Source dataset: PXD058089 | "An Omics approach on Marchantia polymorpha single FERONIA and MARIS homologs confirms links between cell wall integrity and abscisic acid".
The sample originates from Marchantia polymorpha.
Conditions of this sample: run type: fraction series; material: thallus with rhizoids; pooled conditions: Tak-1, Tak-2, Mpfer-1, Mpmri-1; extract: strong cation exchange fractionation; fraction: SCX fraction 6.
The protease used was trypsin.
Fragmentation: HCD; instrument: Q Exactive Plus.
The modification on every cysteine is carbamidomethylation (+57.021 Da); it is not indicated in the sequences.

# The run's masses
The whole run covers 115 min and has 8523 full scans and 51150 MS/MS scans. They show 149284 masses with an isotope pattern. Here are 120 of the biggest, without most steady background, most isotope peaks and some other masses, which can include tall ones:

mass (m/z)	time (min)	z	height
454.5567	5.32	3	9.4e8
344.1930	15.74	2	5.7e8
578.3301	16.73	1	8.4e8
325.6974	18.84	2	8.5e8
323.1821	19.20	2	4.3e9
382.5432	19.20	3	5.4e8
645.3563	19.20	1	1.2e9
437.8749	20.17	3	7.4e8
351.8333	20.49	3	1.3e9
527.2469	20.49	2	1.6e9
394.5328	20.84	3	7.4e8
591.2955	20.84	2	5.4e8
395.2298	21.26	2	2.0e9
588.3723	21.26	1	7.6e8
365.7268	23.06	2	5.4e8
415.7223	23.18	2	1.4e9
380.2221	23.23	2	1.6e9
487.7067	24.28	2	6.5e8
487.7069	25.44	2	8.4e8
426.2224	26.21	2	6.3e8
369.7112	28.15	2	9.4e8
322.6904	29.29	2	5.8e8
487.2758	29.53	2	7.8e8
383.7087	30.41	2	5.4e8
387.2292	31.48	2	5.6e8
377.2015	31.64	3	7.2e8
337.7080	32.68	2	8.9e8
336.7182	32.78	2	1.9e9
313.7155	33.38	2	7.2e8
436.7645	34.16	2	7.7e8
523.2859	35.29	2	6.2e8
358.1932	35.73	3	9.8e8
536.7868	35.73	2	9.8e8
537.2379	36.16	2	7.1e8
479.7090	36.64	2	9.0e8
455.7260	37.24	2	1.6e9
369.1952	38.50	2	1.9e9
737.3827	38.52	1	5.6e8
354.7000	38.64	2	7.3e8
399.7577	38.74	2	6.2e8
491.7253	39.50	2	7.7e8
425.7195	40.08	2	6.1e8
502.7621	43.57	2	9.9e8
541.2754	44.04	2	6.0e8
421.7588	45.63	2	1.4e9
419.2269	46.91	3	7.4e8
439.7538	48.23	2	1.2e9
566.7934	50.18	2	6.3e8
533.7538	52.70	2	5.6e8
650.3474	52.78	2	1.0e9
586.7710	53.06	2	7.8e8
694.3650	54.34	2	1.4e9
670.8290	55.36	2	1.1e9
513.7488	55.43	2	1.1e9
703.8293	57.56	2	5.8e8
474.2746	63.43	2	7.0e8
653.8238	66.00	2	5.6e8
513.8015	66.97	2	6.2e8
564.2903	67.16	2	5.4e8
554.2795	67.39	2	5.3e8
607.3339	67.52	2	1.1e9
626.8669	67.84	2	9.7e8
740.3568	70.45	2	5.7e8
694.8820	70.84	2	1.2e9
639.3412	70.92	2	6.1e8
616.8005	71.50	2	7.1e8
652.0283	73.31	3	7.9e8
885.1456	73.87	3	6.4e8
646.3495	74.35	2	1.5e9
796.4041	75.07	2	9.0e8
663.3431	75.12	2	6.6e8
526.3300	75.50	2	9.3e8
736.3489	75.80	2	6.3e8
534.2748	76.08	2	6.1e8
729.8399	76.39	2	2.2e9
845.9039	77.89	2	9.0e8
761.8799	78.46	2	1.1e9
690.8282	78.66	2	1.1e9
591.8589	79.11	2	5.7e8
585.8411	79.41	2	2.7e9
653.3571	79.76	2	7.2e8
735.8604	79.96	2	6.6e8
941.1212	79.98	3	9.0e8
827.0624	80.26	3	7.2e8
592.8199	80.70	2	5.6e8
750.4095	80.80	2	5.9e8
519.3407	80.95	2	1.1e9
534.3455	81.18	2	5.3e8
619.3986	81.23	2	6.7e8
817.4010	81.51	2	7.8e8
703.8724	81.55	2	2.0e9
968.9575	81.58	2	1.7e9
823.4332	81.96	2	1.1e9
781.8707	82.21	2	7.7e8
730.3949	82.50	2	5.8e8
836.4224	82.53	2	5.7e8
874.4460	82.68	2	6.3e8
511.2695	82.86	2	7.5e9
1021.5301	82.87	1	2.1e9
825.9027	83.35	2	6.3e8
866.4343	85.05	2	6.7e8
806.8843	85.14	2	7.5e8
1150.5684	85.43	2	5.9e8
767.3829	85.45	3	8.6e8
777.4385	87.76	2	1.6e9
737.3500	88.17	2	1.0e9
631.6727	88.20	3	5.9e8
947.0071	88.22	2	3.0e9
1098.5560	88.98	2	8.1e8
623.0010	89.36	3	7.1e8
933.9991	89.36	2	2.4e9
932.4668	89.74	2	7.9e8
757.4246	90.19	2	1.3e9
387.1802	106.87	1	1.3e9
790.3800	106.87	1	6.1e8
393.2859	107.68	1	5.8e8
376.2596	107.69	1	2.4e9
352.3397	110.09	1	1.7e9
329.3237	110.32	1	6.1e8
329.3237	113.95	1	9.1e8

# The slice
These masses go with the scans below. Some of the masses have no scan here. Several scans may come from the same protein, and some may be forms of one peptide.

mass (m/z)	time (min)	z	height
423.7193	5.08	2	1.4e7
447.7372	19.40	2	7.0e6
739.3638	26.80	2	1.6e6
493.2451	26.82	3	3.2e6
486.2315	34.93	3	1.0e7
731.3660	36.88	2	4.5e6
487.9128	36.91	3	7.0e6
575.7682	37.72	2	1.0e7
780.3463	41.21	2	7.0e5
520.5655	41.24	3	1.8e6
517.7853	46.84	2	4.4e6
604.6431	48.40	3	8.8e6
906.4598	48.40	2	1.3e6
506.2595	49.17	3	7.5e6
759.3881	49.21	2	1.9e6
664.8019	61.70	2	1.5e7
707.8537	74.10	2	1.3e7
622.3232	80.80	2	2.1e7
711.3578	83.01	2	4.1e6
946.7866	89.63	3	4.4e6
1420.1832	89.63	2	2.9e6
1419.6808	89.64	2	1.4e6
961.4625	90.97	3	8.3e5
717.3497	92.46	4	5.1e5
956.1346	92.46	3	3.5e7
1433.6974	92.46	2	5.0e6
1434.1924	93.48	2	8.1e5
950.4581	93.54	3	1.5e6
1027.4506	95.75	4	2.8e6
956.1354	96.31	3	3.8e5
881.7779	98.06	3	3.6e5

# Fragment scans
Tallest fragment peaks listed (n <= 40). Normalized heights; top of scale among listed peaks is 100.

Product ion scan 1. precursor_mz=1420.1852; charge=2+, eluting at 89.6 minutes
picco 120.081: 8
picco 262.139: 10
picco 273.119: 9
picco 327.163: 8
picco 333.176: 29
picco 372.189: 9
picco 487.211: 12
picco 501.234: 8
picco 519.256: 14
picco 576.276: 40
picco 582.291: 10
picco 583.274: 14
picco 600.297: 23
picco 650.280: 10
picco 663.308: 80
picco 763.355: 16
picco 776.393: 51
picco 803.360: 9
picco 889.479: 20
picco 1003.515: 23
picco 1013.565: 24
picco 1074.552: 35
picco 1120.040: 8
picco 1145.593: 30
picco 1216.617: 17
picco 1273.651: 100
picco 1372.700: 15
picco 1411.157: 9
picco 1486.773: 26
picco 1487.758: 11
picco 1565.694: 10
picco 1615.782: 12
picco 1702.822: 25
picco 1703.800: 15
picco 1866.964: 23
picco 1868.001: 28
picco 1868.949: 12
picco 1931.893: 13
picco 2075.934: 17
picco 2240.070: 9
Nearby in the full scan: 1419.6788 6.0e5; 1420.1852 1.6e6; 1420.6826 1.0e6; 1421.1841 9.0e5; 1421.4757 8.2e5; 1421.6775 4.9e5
Top candidate: LDTNGVYGSTQSENVGAAANILSGWADK as its M+1 isotope
Certainty: 0.99
What each peak is:
262.139,y2
273.119,int. TNG
333.176,y3
372.189,int. TNGV
501.234,b5
519.256,y4
576.276,y5
582.291,b6-H2O
583.274,b6-NH3
600.297,b6
663.308,y6
763.355,b7
776.393,y7
803.360,b8-NH3
889.479,y8
1003.515,y9
1074.552,y10
1120.040,y22^2
1145.593,y11
1216.617,y12
1273.651,y13
1372.700,y14
1411.157,prec-NH3^2
1486.773,y15
1565.694,b15
1615.782,y16
1702.822,y17
1931.893,b20-H2O

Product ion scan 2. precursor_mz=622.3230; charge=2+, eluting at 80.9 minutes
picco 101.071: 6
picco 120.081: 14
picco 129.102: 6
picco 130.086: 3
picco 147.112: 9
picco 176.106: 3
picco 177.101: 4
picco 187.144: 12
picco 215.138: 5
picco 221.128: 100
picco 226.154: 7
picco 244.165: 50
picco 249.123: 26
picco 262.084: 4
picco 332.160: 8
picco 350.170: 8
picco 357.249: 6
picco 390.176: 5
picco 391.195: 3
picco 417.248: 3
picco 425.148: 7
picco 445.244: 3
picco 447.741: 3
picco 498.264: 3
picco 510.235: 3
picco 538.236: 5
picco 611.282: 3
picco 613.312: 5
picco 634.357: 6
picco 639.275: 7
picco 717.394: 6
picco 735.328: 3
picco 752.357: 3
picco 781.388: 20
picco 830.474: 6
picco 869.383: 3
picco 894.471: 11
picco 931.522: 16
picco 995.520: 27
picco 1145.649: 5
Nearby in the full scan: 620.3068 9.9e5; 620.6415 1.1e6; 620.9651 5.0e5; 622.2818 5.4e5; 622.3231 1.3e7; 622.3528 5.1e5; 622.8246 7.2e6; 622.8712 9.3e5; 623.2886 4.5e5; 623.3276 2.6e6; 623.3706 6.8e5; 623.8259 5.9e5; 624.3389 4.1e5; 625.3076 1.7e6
Top candidate: TFTIM[Oxidation]NYLPK
Certainty: 0.99
What each peak is:
120.081,immonium F
129.102,y1-H2O
130.086,y1-NH3
147.112,y1
187.144,int. TI-CO
215.138,int. TI
221.128,a2
226.154,y2-H2O
244.165,y2
249.123,b2
262.084,int. M[Oxidation]N
332.160,b3-H2O
350.170,b3
357.249,y3
391.195,y6^2
425.148,int. M[Oxidation]NY
445.244,b4-H2O
447.741,y7^2
498.264,y8^2
613.312,prec-H2O^2
634.357,y5
717.394,y6-CH4SO
781.388,y6
830.474,y7-CH4SO
869.383,b7-H2O
894.471,y7
931.522,y8-CH4SO
995.520,y8

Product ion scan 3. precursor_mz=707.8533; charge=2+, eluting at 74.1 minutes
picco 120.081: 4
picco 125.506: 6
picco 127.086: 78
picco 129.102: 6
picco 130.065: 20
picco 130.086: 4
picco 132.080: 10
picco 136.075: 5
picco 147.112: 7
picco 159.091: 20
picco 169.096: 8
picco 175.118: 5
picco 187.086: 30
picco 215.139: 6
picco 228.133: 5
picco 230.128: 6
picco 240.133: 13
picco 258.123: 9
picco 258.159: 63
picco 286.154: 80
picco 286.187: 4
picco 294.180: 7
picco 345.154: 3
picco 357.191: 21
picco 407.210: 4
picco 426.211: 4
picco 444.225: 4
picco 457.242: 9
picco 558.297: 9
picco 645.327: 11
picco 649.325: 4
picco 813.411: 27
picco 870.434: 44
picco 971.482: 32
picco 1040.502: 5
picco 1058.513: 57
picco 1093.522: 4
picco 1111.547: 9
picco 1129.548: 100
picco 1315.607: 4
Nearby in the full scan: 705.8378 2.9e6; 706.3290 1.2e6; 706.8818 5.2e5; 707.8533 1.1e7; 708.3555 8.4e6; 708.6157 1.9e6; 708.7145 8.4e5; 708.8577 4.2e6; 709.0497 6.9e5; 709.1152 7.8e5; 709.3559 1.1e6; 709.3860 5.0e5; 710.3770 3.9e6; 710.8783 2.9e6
Top candidate: VWASTGPASTYFK
Certainty: 0.99
What each peak is:
120.081,immonium F
129.102,y1-H2O
130.086,y1-NH3
136.075,immonium Y
147.112,y1
159.091,immonium W
169.096,int. PA
230.128,int. WA-CO
258.123,int. WA
258.159,a2
286.154,b2
294.180,y2
345.154,int. WAS
357.191,b3
407.210,y7^2
426.211,b4-H2O
444.225,b4
457.242,y3
645.327,y5
813.411,y7
870.434,y8
971.482,y9
1040.502,y10-H2O
1058.513,y10
1111.547,y11-H2O
1129.548,y11

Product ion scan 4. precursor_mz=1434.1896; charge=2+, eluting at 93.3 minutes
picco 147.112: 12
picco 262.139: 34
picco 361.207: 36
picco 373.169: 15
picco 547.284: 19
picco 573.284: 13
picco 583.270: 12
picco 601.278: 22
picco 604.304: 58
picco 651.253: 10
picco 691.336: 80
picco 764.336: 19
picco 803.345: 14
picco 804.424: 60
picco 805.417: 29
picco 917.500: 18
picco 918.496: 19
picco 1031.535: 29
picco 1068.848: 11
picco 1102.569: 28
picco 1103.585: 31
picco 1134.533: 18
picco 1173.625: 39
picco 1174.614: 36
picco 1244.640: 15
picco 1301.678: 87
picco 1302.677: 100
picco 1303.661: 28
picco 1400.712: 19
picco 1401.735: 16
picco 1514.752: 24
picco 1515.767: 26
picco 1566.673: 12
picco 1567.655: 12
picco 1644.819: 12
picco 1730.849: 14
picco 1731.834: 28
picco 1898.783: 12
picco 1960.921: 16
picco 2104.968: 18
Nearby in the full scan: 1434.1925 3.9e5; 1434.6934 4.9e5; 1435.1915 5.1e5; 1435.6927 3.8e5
Top candidate: LDTNGVYGSTQSEN[Deamidated]VGAAANILSGWVDK
Certainty: 0.40
Also possible: LDTN[Deamidated]GVYGSTQSENVGAAANILSGWVDK (prob. 0.40); none of these (prob. 0.20)
Localization is not certain.
What each peak is (best match):
147.112,y1
262.139,y2
361.207,y3
547.284,y4
583.270,b6-NH3
604.304,y5
691.336,y6
803.345,b8-NH3
804.424,y7
917.500,y8
918.496,y8 isotope
1031.535,y9
1102.569,y10
1134.533,y22^2
1173.625,y11
1244.640,y12
1301.678,y13
1302.677,y13 isotope
1515.767,y15
1566.673,b15
1644.819,y16
1731.834,y17
1960.921,y19
2104.968,y21

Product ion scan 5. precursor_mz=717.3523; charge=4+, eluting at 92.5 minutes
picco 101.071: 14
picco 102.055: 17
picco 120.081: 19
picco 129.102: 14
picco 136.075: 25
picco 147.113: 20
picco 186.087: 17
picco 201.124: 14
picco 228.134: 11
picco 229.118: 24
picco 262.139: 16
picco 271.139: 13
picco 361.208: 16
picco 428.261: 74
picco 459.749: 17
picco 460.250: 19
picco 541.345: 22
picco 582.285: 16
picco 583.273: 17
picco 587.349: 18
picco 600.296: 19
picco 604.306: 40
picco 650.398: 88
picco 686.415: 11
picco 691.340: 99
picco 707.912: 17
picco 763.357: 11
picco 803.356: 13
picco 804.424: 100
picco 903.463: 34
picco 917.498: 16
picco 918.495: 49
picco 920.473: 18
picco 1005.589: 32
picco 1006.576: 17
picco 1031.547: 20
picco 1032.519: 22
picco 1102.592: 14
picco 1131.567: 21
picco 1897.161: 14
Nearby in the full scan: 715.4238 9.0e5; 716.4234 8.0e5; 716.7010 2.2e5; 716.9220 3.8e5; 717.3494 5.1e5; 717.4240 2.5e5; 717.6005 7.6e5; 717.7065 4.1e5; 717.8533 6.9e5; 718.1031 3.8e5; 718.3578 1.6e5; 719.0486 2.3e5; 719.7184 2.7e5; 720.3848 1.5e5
Top candidate: LDTNGVYGSTQSENVGAAANILSGWVDK
Certainty: 0.90
What each peak is:
101.071,immonium Q
102.055,immonium E
129.102,y1-H2O
136.075,immonium Y
147.113,y1
186.087,int. AN
201.124,a2
228.134,int. NI
229.118,b2
262.139,y2
271.139,int. NGV
361.208,y3
582.285,b6-H2O
583.273,b6-NH3
600.296,b6
604.306,y5
691.340,y6
763.357,b7
803.356,b8-NH3
804.424,y7
917.498,y8
1031.547,y9
1102.592,y10

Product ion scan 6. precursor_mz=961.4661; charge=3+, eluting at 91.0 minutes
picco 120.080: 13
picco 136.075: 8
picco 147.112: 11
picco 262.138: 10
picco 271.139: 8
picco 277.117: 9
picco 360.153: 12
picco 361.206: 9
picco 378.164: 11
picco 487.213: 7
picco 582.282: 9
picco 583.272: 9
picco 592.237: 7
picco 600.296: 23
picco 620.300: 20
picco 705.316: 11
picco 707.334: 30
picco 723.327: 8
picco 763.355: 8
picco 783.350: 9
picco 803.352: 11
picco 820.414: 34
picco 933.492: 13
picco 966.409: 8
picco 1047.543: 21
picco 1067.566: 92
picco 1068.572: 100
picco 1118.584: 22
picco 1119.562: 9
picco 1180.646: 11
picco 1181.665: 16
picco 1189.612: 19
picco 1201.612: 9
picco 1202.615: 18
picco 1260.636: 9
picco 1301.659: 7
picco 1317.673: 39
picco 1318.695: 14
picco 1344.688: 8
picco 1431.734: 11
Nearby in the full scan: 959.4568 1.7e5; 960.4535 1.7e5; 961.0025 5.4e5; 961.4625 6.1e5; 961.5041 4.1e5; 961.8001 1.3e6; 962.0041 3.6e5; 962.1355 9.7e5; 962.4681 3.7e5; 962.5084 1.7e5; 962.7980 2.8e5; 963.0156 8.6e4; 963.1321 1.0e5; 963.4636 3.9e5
Against scan 5, this peptide measures about 16.00 Da heavier. The peaks in common include that scan's b6, b7, y1, y2 and y3. Moved by the same mass: scan 5's y5 to 620.300, y6 to 707.334, y7 to 820.414, y8 to 933.492, y9 to 1047.543.
Top candidate: LDTNGVYGSTQSENVGAAANILSGW[Oxidation]VDK
Certainty: 0.75
Also possible: none of these (prob. 0.25)
What each peak is:
136.075,immonium Y
147.112,y1
262.138,y2
271.139,int. NGV
361.206,y3
582.282,b6-H2O
583.272,b6-NH3
600.296,b6
620.300,y5
707.334,y6
763.355,b7
803.352,b8-NH3
820.414,y7
933.492,y8
1047.543,y9
1118.584,y10
1189.612,y11
1260.636,y12
1317.673,y13

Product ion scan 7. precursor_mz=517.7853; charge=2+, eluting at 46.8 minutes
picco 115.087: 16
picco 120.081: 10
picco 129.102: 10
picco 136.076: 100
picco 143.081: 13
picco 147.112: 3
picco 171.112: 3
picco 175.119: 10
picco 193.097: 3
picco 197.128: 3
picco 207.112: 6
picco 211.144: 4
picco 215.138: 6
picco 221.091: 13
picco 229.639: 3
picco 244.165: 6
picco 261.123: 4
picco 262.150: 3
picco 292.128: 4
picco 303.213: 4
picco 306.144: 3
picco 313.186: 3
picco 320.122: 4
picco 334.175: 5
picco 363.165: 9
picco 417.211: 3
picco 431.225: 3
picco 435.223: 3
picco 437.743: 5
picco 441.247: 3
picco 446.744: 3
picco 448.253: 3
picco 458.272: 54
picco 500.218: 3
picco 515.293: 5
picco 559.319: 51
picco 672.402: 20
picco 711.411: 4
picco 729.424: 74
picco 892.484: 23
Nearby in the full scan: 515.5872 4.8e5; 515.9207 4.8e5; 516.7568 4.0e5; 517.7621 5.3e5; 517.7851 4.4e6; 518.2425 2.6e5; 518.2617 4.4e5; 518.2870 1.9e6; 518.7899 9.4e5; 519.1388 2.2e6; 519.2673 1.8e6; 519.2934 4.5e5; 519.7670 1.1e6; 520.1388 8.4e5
Top candidate: AAYGLTPVSR
Certainty: 0.99
What each peak is:
115.087,a2
136.076,immonium Y
143.081,b2
171.112,int. GL
175.119,y1
193.097,int. YG-CO
197.128,int. PV
215.138,int. LT
221.091,int. YG
262.150,y2
292.128,int. AYG
306.144,b3
334.175,int. YGL
363.165,b4
435.223,int. YGLT
437.743,y8-H2O^2
441.247,y4-NH3
446.744,y8^2
458.272,y4
559.319,y5
672.402,y6
711.411,y7-H2O
729.424,y7
892.484,y8

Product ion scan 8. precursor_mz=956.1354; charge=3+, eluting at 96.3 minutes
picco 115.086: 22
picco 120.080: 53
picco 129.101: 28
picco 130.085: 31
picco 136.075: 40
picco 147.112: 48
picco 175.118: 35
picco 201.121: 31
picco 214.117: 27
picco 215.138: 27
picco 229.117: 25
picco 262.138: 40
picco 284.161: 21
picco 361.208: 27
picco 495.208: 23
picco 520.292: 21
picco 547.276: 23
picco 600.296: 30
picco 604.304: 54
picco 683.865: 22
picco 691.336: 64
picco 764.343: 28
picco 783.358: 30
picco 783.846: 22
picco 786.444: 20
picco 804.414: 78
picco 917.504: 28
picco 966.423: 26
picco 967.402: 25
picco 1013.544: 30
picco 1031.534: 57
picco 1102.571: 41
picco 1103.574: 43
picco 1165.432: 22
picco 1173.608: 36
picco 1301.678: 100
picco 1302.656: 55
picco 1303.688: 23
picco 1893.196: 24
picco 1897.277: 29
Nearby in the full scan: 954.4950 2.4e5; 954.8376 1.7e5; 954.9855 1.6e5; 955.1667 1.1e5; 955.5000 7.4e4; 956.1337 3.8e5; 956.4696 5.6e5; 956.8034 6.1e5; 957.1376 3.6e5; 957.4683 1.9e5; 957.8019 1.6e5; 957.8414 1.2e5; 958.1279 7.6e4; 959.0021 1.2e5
The same neutral mass as scan 5, in a different charge state, but 4 min later. Shared peaks include that scan's y2, y3, y5, y6, y7, y8, y9 and y10.
Top candidate: LDTNGVYGSTQSENVGAAANILSGWVDK
Certainty: 0.90
What each peak is:
129.101,y1-H2O
130.085,y1-NH3
136.075,immonium Y
147.112,y1
201.121,a2
214.117,int. NV
229.117,b2
262.138,y2
361.208,y3
547.276,y4
600.296,b6
604.304,y5
691.336,y6
804.414,y7
917.504,y8
1013.544,y9-H2O
1031.534,y9
1102.571,y10
1103.574,y10 isotope
1173.608,y11
1301.678,y13

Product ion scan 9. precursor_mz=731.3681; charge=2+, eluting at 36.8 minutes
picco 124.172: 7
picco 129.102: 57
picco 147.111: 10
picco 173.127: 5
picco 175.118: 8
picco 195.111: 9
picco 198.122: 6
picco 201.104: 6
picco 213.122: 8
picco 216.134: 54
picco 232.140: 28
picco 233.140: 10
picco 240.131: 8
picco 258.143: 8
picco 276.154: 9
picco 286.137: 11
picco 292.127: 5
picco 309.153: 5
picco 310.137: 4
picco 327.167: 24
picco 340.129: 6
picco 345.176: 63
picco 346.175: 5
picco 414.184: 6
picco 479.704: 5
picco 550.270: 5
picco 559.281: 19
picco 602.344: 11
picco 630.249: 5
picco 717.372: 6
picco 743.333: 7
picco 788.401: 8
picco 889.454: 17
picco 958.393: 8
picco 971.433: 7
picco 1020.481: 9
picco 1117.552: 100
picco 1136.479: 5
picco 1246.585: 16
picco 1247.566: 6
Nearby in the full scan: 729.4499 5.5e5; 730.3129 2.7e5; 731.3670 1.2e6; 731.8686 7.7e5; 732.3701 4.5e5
Top candidate: SKEPMTADNIVEK
Certainty: 0.99
What each peak is:
129.102,y1-H2O
147.111,y1
198.122,b2-H2O
216.134,b2
258.143,y2-H2O
276.154,y2
327.167,b3-H2O
345.176,b3
550.270,y10-H2O^2
559.281,y10^2
602.344,y5
630.249,int. PMTADN
717.372,y6
788.401,y7
889.454,y8
1020.481,y9
1117.552,y10
1246.585,y11

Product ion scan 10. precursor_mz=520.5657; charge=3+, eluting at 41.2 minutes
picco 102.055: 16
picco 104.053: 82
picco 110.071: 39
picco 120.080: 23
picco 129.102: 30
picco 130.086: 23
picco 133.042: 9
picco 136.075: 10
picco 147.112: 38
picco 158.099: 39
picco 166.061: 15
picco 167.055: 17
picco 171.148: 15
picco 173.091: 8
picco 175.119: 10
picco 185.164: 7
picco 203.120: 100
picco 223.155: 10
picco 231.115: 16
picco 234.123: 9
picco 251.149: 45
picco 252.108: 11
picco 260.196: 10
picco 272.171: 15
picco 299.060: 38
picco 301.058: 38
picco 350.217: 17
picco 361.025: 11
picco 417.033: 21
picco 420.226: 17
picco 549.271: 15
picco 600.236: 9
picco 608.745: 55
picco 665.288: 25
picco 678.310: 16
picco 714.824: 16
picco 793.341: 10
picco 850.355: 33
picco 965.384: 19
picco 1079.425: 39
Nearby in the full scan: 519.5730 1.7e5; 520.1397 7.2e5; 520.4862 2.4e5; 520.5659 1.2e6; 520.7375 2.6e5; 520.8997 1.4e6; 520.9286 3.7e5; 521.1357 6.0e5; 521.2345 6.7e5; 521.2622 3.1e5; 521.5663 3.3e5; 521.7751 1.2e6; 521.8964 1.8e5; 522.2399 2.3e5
Top candidate: MVLHNN[Deamidated]GDEECLK
Certainty: 0.98
What each peak is:
102.055,immonium E
104.053,immonium M
110.071,immonium H
129.102,y1-H2O
130.086,y1-NH3
133.042,immonium C(cam)
147.112,y1
203.120,a2
223.155,int. LH-CO
231.115,b2
251.149,int. LH
252.108,int. HN
260.196,y2
350.217,int. VLH
420.226,y3
549.271,y4
600.236,y10-NH3^2
608.745,y10^2
665.288,y11^2
678.310,y5
714.824,y12^2
793.341,y6
850.355,y7
965.384,y8
1079.425,y9

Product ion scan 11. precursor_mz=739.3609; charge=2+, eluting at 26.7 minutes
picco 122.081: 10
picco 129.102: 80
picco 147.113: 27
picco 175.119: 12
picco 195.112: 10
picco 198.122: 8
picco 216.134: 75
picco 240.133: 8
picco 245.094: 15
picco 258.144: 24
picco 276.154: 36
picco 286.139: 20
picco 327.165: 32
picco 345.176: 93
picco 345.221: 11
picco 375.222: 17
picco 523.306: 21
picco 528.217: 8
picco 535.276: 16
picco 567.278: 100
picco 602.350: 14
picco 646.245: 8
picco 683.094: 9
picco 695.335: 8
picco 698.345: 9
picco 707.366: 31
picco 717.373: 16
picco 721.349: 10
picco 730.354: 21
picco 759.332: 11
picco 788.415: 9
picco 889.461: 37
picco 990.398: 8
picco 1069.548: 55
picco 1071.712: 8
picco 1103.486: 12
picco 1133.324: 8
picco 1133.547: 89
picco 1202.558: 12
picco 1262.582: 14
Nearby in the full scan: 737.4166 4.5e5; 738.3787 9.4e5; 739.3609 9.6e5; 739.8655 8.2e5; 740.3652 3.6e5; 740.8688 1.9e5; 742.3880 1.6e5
Compared with scan 9, the neutral mass is about 15.99 Da heavier. The peaks in common include that scan's b2, b3, y1, y2, y5, y6, y7 and y8. Shifted by that mass, divided by the ion's charge: scan 9's y10 to 1133.547, y10^2 to 567.278, y11 to 1262.582.
Top candidate: SKEPM[Oxidation]TADNIVEK
Certainty: 0.99
What each peak is:
129.102,y1-H2O
147.113,y1
198.122,b2-H2O
216.134,b2
245.094,int. PM[Oxidation]
258.144,y2-H2O
276.154,y2
327.165,b3-H2O
345.176,b3
375.222,y3
535.276,y10-CH4SO^2
567.278,y10^2
602.350,y5
646.245,int. PM[Oxidation]TADN
707.366,prec-CH4SO^2
717.373,y6
730.354,prec-H2O^2
788.415,y7
889.461,y8
1069.548,y10-CH4SO
1133.547,y10
1202.558,b11
1262.582,y11

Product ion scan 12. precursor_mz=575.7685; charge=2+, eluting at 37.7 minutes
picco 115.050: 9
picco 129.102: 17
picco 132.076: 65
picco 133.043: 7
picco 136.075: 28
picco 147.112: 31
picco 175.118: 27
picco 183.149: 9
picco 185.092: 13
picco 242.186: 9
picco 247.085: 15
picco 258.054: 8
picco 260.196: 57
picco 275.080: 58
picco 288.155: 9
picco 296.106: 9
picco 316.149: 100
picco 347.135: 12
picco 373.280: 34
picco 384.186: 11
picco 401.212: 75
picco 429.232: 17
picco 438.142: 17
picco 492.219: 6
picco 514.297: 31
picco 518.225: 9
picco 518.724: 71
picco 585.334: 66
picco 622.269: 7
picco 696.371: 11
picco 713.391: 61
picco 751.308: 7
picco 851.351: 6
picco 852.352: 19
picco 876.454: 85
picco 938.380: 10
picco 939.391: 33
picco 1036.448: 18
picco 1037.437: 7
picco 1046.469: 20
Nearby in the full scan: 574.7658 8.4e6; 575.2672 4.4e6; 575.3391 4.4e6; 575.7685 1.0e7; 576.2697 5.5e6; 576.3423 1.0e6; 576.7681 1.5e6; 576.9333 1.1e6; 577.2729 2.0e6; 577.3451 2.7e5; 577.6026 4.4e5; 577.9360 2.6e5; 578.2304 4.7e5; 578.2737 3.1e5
Top candidate: NCYQALPER
Certainty: 0.99
What each peak is:
133.043,immonium C(cam)
136.075,immonium Y
175.118,y1
247.085,a2
258.054,b2-NH3
275.080,b2
384.186,y3-NH3
401.212,y3
438.142,b3
514.297,y4
585.334,y5
696.371,y6-NH3
713.391,y6
876.454,y7

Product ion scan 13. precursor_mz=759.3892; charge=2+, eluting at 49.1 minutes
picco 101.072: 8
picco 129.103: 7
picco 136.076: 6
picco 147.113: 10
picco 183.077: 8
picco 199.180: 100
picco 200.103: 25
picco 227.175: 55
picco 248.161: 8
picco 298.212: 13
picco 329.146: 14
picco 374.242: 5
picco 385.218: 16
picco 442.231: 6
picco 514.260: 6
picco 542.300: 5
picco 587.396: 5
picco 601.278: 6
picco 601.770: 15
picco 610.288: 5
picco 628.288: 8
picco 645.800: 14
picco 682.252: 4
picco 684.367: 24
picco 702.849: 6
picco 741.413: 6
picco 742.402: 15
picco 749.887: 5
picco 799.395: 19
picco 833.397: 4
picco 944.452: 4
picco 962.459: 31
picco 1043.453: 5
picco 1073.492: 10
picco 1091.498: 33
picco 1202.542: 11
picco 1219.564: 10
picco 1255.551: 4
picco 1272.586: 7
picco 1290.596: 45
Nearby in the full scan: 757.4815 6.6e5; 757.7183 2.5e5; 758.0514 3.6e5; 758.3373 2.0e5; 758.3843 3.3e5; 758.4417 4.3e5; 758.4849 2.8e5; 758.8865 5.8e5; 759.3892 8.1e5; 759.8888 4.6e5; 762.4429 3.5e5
Top candidate: IIAQEYDGLEHTK as its M+1 isotope
Certainty: 0.99
What each peak is:
101.072,immonium Q
129.103,y1-H2O
136.076,immonium Y
147.113,y1
199.180,a2
200.103,int. AQ
227.175,b2
248.161,y2
298.212,b3
329.146,int. AQE
385.218,y3
442.231,int. IAQE
514.260,y4
601.278,y10-H2O^2
601.770,y10-NH3^2
610.288,y10^2
645.800,y11^2
684.367,y6
749.887,prec-H2O^2
799.395,y7
833.397,b7
944.452,y8-H2O
962.459,y8
1073.492,y9-H2O
1091.498,y9
1202.542,y10-NH3
1219.564,y10
1272.586,y11-H2O
1290.596,y11

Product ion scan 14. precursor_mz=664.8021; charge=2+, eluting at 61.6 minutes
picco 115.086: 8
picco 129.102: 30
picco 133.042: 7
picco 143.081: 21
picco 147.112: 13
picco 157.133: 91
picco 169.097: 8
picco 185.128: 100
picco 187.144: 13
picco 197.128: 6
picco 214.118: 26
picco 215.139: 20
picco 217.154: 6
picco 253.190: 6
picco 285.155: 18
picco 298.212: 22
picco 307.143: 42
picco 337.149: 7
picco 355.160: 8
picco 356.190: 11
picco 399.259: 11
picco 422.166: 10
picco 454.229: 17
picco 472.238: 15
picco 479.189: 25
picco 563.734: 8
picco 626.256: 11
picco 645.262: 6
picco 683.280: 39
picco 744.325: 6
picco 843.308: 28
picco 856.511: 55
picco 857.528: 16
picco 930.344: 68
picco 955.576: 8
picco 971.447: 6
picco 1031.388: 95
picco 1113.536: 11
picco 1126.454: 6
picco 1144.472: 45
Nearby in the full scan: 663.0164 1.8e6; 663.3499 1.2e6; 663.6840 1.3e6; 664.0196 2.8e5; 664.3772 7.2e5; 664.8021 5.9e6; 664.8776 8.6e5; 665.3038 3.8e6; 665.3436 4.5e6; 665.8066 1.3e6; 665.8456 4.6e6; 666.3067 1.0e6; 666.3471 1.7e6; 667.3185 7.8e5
Top candidate: ALLTSCGFGDCK
Certainty: 0.99
What each peak is:
129.102,y1-H2O
133.042,immonium C(cam)
147.112,y1
157.133,a2
185.128,b2
187.144,int. LT-CO
197.128,int. LT-H2O
215.139,int. LT
298.212,b3
307.143,y2
399.259,b4
422.166,y3
479.189,y4
563.734,y10-H2O^2
626.256,y5
683.280,y6
843.308,y7
930.344,y8
1031.388,y9
1126.454,y10-H2O
1144.472,y10
Another precursor seems to contribute: AAAAAISEHYQVV, charge 2, m/z 665.34; its peaks: b2 143.081, b3 214.118, y2 217.154, b4 285.155, b5 356.190, b11 1113.536

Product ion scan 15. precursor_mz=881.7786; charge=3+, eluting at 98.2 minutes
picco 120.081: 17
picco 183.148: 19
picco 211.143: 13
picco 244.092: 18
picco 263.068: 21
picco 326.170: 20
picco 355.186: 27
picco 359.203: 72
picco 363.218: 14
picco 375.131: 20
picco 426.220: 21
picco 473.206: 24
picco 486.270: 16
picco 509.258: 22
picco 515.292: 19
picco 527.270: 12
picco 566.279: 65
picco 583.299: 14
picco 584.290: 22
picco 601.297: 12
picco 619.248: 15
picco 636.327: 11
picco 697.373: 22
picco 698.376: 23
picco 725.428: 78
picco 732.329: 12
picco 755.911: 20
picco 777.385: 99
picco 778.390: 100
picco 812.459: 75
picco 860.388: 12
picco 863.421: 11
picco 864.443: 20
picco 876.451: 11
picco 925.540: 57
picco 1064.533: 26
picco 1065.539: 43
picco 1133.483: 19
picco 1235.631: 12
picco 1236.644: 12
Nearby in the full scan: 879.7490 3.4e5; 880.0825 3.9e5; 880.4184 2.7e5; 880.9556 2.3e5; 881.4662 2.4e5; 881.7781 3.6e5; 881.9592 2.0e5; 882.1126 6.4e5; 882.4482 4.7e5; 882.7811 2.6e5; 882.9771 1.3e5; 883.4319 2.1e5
Top candidate: QDMPFLQDGTPIDM[Oxidation]ILSPLGVPSR
Certainty: 0.90
What each peak is:
120.081,immonium F
183.148,int. PI-CO
211.143,int. PI
244.092,b2
263.068,int. DM[Oxidation]
326.170,int. PID
359.203,y3
363.218,y7^2
375.131,b3
473.206,int. PIDM[Oxidation]
486.270,int. PFLQ
515.292,y5
601.297,int. PFLQD
619.248,b5
698.376,y13-H2O^2
725.428,y7
732.329,b6
755.911,y14^2
812.459,y8
860.388,b7
925.540,y9
1133.483,b10

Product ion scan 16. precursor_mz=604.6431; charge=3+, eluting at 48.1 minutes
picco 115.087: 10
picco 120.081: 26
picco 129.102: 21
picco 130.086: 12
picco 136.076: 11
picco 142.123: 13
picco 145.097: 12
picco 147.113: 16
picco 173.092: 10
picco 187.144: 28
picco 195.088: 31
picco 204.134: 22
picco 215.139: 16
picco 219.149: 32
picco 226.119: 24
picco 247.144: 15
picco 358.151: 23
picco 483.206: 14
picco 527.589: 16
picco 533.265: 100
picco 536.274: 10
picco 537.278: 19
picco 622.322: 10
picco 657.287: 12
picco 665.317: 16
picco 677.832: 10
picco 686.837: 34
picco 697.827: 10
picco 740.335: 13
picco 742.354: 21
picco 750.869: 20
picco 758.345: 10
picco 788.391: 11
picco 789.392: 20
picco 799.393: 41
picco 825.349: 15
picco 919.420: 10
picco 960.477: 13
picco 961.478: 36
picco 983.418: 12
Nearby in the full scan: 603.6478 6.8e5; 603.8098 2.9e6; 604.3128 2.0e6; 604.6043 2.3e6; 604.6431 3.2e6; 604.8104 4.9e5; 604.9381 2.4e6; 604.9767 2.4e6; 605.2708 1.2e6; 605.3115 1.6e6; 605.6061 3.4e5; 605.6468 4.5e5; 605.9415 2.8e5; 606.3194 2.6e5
Top candidate: LTPQETEENLRAPEGK
Certainty: 0.90
What each peak is:
129.102,y1-H2O
130.086,y1-NH3
147.113,y1
187.144,a2
204.134,y2
215.139,b2
533.265,y14^3
622.322,y11^2
677.832,y12-H2O^2
686.837,y12^2
742.354,y13-NH3^2
750.869,y13^2
799.393,b7

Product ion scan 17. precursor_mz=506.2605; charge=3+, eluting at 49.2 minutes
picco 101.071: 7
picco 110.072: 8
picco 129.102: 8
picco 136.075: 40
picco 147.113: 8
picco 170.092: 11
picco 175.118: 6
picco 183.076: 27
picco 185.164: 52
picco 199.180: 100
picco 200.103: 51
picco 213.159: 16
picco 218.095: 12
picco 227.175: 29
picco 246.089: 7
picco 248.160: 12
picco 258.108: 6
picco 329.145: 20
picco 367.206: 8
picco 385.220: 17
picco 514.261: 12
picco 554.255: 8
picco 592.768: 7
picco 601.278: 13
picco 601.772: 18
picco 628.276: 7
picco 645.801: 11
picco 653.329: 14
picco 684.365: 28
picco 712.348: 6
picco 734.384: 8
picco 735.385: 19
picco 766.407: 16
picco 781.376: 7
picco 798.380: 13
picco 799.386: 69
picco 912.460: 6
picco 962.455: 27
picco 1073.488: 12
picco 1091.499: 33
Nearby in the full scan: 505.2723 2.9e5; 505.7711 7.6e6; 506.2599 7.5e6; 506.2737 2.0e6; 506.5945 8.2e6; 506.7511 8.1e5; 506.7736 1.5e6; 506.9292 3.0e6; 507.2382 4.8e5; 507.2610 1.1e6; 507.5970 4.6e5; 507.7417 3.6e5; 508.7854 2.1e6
Top candidate: IIAQEYDGLEHTK
Certainty: 0.99
What each peak is:
101.071,immonium Q
110.072,immonium H
129.102,y1-H2O
136.075,immonium Y
147.113,y1
199.180,a2
200.103,int. AQ
227.175,b2
248.160,y2
258.108,int. QE
329.145,int. AQE
367.206,y3-H2O
385.220,y3
514.261,y4
601.278,y10-H2O^2
601.772,y10-NH3^2
645.801,y11^2
684.365,y6
781.376,y7-H2O
799.386,y7
962.455,y8
1073.488,y9-H2O
1091.499,y9

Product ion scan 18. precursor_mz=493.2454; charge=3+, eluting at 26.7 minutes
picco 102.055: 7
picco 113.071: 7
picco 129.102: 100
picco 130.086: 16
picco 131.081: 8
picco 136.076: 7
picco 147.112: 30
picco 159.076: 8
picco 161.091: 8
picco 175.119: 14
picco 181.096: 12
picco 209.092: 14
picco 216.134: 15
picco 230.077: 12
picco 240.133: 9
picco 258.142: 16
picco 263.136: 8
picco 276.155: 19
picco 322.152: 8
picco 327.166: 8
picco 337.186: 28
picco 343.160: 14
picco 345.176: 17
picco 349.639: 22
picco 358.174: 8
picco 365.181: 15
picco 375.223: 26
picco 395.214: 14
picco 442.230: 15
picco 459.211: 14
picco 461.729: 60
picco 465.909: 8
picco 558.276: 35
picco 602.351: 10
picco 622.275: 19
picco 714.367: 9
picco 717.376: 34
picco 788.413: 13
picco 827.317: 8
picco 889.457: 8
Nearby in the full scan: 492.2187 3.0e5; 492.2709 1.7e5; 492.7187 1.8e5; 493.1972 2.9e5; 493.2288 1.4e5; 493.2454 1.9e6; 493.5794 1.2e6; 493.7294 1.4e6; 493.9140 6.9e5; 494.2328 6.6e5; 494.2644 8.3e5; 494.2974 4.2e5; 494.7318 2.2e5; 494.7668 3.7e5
Same neutral mass as scan 11, at another charge and at about the same time. Shared peaks include that scan's b3, y1, y2, y3, y5, y6, y7 and y8.
Top candidate: SKEPM[Oxidation]TADNIVEK
Certainty: 0.99
What each peak is:
102.055,immonium E
129.102,y1-H2O
130.086,y1-NH3
147.112,y1
216.134,b2
258.142,y2-H2O
276.155,y2
327.166,b3-H2O
343.160,int. DNI
345.176,b3
375.223,y3
442.230,b4
558.276,y10-H2O^2
602.351,y5
717.376,y6
788.413,y7
889.457,y8

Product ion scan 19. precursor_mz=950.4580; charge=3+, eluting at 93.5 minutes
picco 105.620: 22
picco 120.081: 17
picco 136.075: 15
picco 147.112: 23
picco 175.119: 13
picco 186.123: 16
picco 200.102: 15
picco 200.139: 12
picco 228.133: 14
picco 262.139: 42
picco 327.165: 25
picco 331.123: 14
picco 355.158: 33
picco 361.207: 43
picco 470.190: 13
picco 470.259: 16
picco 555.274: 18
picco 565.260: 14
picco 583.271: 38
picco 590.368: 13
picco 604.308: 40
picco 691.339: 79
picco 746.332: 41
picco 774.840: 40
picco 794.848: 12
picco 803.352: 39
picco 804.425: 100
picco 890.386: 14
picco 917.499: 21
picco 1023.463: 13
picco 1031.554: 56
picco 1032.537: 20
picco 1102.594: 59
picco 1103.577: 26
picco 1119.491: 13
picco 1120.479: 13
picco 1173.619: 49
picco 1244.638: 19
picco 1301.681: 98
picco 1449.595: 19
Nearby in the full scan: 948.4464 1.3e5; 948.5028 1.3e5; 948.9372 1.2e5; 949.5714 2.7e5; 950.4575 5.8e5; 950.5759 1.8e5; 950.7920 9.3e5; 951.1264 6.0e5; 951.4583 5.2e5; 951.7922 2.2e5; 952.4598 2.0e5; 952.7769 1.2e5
Relative to scan 5, the neutral mass is about 17.03 Da lighter. Recurring here: that scan's y2, y3, y5, y6, y7, y8, y9 and y10. Moved by the same mass: that scan's b6 to 583.271, b7 to 746.332.
Top candidate: LDTN[Ammonia-loss]GVYGSTQSENVGAAANILSGWVDK
Certainty: 0.70
Also possible: none of these (prob. 0.30)
What each peak is:
136.075,immonium Y
147.112,y1
200.102,int. GAA
200.139,int. NI-CO
228.133,int. NI
262.139,y2
331.123,int. SEN
355.158,int. TN[Ammonia-loss]GV
361.207,y3
555.274,a6
565.260,b6-H2O
583.271,b6
604.308,y5
691.339,y6
746.332,b7
803.352,b8
804.425,y7
890.386,b9
917.499,y8
1031.554,y9
1102.594,y10
1119.491,b11
1173.619,y11
1301.681,y13
1449.595,b14

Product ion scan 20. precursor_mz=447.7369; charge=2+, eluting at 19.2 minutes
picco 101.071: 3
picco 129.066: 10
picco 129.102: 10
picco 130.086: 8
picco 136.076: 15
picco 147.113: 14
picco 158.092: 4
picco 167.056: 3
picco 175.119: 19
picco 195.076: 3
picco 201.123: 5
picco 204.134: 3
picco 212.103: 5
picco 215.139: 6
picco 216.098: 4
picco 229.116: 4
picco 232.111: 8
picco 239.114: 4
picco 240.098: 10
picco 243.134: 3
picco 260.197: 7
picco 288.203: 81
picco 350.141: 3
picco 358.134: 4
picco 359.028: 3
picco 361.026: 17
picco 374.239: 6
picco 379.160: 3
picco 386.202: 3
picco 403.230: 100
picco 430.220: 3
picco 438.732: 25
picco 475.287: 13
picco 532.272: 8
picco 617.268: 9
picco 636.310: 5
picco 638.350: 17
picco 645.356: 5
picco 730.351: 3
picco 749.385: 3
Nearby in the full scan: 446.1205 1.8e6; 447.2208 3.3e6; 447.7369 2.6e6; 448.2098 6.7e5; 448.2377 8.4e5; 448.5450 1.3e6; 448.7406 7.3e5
Top candidate: QQYTNIK
Certainty: 0.99
What each peak is:
101.071,a1
129.102,y1-H2O
130.086,y1-NH3
136.076,immonium Y
147.113,y1
239.114,b2-H2O
240.098,b2-NH3
260.197,y2
374.239,y3
379.160,int. YTN
438.732,prec-H2O^2
475.287,y4
617.268,b5-H2O
638.350,y5
730.351,b6-H2O
749.385,y6-NH3

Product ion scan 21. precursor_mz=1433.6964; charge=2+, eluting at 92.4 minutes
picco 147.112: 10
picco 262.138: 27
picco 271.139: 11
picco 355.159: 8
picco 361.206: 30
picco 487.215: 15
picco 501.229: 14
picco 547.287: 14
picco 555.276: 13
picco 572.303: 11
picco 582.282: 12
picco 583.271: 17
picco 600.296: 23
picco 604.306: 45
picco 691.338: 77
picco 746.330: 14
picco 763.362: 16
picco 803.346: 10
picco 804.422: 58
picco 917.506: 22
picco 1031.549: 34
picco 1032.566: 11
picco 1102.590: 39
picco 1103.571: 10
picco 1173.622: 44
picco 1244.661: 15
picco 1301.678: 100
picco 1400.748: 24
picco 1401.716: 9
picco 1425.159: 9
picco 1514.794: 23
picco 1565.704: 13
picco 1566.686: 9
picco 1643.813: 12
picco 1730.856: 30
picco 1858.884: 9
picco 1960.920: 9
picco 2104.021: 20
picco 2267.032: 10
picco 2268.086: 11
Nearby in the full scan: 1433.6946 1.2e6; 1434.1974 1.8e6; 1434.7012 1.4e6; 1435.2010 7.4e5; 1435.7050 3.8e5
The same neutral mass as scan 5, in a different charge state and at about the same time. The peaks in common include that scan's y2, y3, y5, y6, y7, y8, y9 and y10.
Top candidate: LDTNGVYGSTQSENVGAAANILSGWVDK
Certainty: 0.99
What each peak is:
147.112,y1
262.138,y2
271.139,int. NGV
361.206,y3
501.229,b5
547.287,y4
572.303,a6
582.282,b6-H2O
583.271,b6-NH3
600.296,b6
604.306,y5
691.338,y6
746.330,b7-NH3
763.362,b7
803.346,b8-NH3
804.422,y7
917.506,y8
1031.549,y9
1102.590,y10
1173.622,y11
1244.661,y12
1301.678,y13
1400.748,y14
1514.794,y15
1565.704,b15
1730.856,y17
2104.021,y21

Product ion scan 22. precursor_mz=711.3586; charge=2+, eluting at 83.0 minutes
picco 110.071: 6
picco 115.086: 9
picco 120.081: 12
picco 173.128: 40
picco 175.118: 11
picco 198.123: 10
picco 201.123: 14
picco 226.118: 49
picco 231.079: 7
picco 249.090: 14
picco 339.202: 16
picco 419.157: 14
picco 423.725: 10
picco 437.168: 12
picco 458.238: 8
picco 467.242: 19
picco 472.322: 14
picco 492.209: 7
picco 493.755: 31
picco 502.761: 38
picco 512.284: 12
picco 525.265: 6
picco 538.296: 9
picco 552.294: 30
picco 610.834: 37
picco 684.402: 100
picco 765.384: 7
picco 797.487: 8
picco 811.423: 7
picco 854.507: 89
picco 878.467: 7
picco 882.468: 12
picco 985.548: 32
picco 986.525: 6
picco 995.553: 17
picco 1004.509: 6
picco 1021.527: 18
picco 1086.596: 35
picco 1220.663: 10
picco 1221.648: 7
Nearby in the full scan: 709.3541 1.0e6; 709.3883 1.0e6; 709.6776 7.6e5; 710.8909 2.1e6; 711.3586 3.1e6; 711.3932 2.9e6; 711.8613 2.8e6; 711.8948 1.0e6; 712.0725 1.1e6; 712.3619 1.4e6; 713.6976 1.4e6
Top candidate: STM[Oxidation]TMGIPDILAR
Certainty: 0.99
What each peak is:
175.118,y1
419.157,b4-H2O
437.168,b4
472.322,y4
684.402,y6
797.487,y7
854.507,y8
985.548,y9
1086.596,y10

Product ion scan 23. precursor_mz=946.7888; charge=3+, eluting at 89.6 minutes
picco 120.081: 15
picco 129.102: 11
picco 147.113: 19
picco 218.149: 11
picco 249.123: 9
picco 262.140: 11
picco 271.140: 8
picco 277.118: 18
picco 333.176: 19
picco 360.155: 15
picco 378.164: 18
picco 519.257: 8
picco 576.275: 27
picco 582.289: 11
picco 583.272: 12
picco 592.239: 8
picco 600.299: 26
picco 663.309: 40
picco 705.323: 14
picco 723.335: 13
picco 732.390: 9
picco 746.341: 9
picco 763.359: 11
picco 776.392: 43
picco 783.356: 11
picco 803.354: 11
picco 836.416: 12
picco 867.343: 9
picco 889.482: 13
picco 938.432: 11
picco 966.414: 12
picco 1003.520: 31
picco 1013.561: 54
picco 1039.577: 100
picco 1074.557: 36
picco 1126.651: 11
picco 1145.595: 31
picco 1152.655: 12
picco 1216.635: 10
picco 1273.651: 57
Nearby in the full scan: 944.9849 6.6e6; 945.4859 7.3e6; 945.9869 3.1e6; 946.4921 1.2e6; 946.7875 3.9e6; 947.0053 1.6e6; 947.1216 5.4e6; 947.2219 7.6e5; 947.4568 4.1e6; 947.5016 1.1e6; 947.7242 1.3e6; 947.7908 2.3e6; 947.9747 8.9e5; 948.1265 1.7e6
Top candidate: LDTNGVYGSTQSENVGAAANILSGWADK
Certainty: 0.99
What each peak is:
129.102,y1-H2O
147.113,y1
262.140,y2
271.140,int. NGV
333.176,y3
519.257,y4
576.275,y5
582.289,b6-H2O
583.272,b6-NH3
600.299,b6
663.309,y6
746.341,b7-NH3
763.359,b7
776.392,y7
803.354,b8-NH3
889.482,y8
1003.520,y9
1074.557,y10
1145.595,y11
1216.635,y12
1273.651,y13
Another precursor seems to contribute: FETLSYLPPLSQDALAK, charge 2, m/z 947.00; its peaks: y2 218.149, b2 277.118, b3 378.164, y7 732.390, y10 1039.577, y11 1152.655

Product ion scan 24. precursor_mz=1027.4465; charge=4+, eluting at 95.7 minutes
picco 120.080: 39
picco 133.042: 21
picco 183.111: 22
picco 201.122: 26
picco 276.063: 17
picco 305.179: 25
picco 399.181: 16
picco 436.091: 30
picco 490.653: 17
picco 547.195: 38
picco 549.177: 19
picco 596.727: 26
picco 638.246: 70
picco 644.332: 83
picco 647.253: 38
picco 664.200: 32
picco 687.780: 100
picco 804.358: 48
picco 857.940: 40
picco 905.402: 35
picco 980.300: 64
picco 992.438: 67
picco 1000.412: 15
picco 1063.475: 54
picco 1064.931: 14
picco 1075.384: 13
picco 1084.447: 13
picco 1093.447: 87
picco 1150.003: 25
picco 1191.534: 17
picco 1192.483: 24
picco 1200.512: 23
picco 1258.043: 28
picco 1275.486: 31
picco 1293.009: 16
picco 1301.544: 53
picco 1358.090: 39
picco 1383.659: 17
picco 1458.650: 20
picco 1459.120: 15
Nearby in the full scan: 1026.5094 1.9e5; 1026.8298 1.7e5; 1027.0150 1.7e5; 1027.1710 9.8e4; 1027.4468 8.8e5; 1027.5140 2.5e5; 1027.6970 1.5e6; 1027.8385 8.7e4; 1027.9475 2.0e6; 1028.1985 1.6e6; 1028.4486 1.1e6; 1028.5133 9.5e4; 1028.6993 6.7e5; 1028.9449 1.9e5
Top candidate: CDCLDSNDIVTVLSDTIGECEDKEFQASTCPNGASAK
Certainty: 0.99
What each peak is:
120.080,immonium F
133.042,a1
201.122,y2-NH3
276.063,b2
305.179,y3
436.091,b3
549.177,b4
644.332,y7
664.200,b5
804.358,y8
905.402,y9
980.300,b8
992.438,y10
1000.412,y18^2
1063.475,y11
1064.931,y19^2
1075.384,b9-H2O
1084.447,y20-H2O^2
1093.447,y20^2
1150.003,y21^2
1191.534,y12
1200.512,y22^2
1258.043,y23^2
1275.486,b11-H2O
1301.544,y24^2
1358.090,y25^2

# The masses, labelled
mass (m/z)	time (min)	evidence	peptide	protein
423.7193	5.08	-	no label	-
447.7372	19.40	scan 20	QQYTNIK	Uncharacterized protein (A0AAF6B0F9)
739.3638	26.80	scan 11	SKEPM[Oxidation]TADNIVEK	O-methyltransferase domain-containing protein (A0AAF6BFQ5)
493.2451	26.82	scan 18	SKEPM[Oxidation]TADNIVEK	O-methyltransferase domain-containing protein (A0AAF6BFQ5)
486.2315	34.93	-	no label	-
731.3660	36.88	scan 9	SKEPMTADNIVEK	O-methyltransferase domain-containing protein (A0AAF6BFQ5)
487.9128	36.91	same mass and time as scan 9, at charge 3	SKEPMTADNIVEK	O-methyltransferase domain-containing protein (A0AAF6BFQ5)
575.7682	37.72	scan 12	NCYQALPER	O-methyltransferase domain-containing protein (A0AAF6BFQ5)
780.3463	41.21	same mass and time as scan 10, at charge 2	MVLHNN[Deamidated]GDEECLK	O-methyltransferase domain-containing protein (A0AAF6BFQ5)
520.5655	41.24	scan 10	MVLHNN[Deamidated]GDEECLK	O-methyltransferase domain-containing protein (A0AAF6BFQ5)
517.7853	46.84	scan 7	AAYGLTPVSR	O-methyltransferase domain-containing protein (A0AAF6BFQ5)
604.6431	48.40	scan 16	LTPQETEENLRAPEGK	rpoB
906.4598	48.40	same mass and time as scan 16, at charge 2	LTPQETEENLRAPEGK	rpoB
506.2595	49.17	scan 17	IIAQEYDGLEHTK	O-methyltransferase domain-containing protein (A0AAF6BFQ5)
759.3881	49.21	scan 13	IIAQEYDGLEHTK as its M+1 isotope	O-methyltransferase domain-containing protein (A0AAF6BFQ5)
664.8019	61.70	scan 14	ALLTSCGFGDCK	O-methyltransferase domain-containing protein (A0AAF6BFQ5)
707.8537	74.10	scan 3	VWASTGPASTYFK	a variant or close relative of Uncharacterized protein (A0AAF6B0F9)
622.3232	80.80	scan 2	TFTIM[Oxidation]NYLPK	Uncharacterized protein (A0AAF6B0F9)
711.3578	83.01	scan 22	STM[Oxidation]TMGIPDILAR	O-methyltransferase domain-containing protein (A0AAF6BFQ5)
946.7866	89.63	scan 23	LDTNGVYGSTQSENVGAAANILSGWADK	Uncharacterized protein (A0AAF6B0F9)
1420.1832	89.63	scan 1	LDTNGVYGSTQSENVGAAANILSGWADK as its M+1 isotope	Uncharacterized protein (A0AAF6B0F9)
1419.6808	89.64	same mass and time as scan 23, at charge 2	LDTNGVYGSTQSENVGAAANILSGWADK	Uncharacterized protein (A0AAF6B0F9)
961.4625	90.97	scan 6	LDTNGVYGSTQSENVGAAANILSGW[Oxidation]VDK (uncertain)	a variant or close relative of Uncharacterized protein (A0AAF6B0F9), if the peptide is right
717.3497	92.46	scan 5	LDTNGVYGSTQSENVGAAANILSGWVDK	a variant or close relative of Uncharacterized protein (A0AAF6B0F9)
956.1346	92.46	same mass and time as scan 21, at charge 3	LDTNGVYGSTQSENVGAAANILSGWVDK	a variant or close relative of Uncharacterized protein (A0AAF6B0F9)
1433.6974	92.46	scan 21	LDTNGVYGSTQSENVGAAANILSGWVDK	a variant or close relative of Uncharacterized protein (A0AAF6B0F9)
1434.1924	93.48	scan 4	LDTNGVYGSTQSEN[Deamidated]VGAAANILSGWVDK (only a guess)	a variant or close relative of Uncharacterized protein (A0AAF6B0F9), if the peptide is right
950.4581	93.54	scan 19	LDTN[Ammonia-loss]GVYGSTQSENVGAAANILSGWVDK (uncertain)	a variant or close relative of Uncharacterized protein (A0AAF6B0F9), if the peptide is right
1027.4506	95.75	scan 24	CDCLDSNDIVTVLSDTIGECEDKEFQASTCPNGASAK	Uncharacterized protein (A0AAF6B0F9)
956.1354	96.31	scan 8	LDTNGVYGSTQSENVGAAANILSGWVDK	a variant or close relative of Uncharacterized protein (A0AAF6B0F9)
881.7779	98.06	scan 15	QDMPFLQDGTPIDM[Oxidation]ILSPLGVPSR	rpoB

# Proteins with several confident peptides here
- Scans 1, 2, 3, 5, 8, 20, 21, 23 and 24: 6 peptides of Uncharacterized protein (Mp_3g13570, A0AAF6B0F9) or of its close relatives. Scans 4, 6 and 19 may belong here too.
- Scans 7, 9, 10, 11, 12, 13, 14, 17, 18 and 22: 7 peptides of O-methyltransferase domain-containing protein (Mp_5g06850, A0AAF6BFQ5). These scans cover residues 36-61, 102-111, 188-200, 264-276, 280-288 and 335-346 of its 362 residues.
- Scans 15 and 16: 2 peptides of DNA-directed RNA polymerase subunit beta (rpoB, P06272). These scans cover residues 737-752 and 832-855 of its 1065 residues.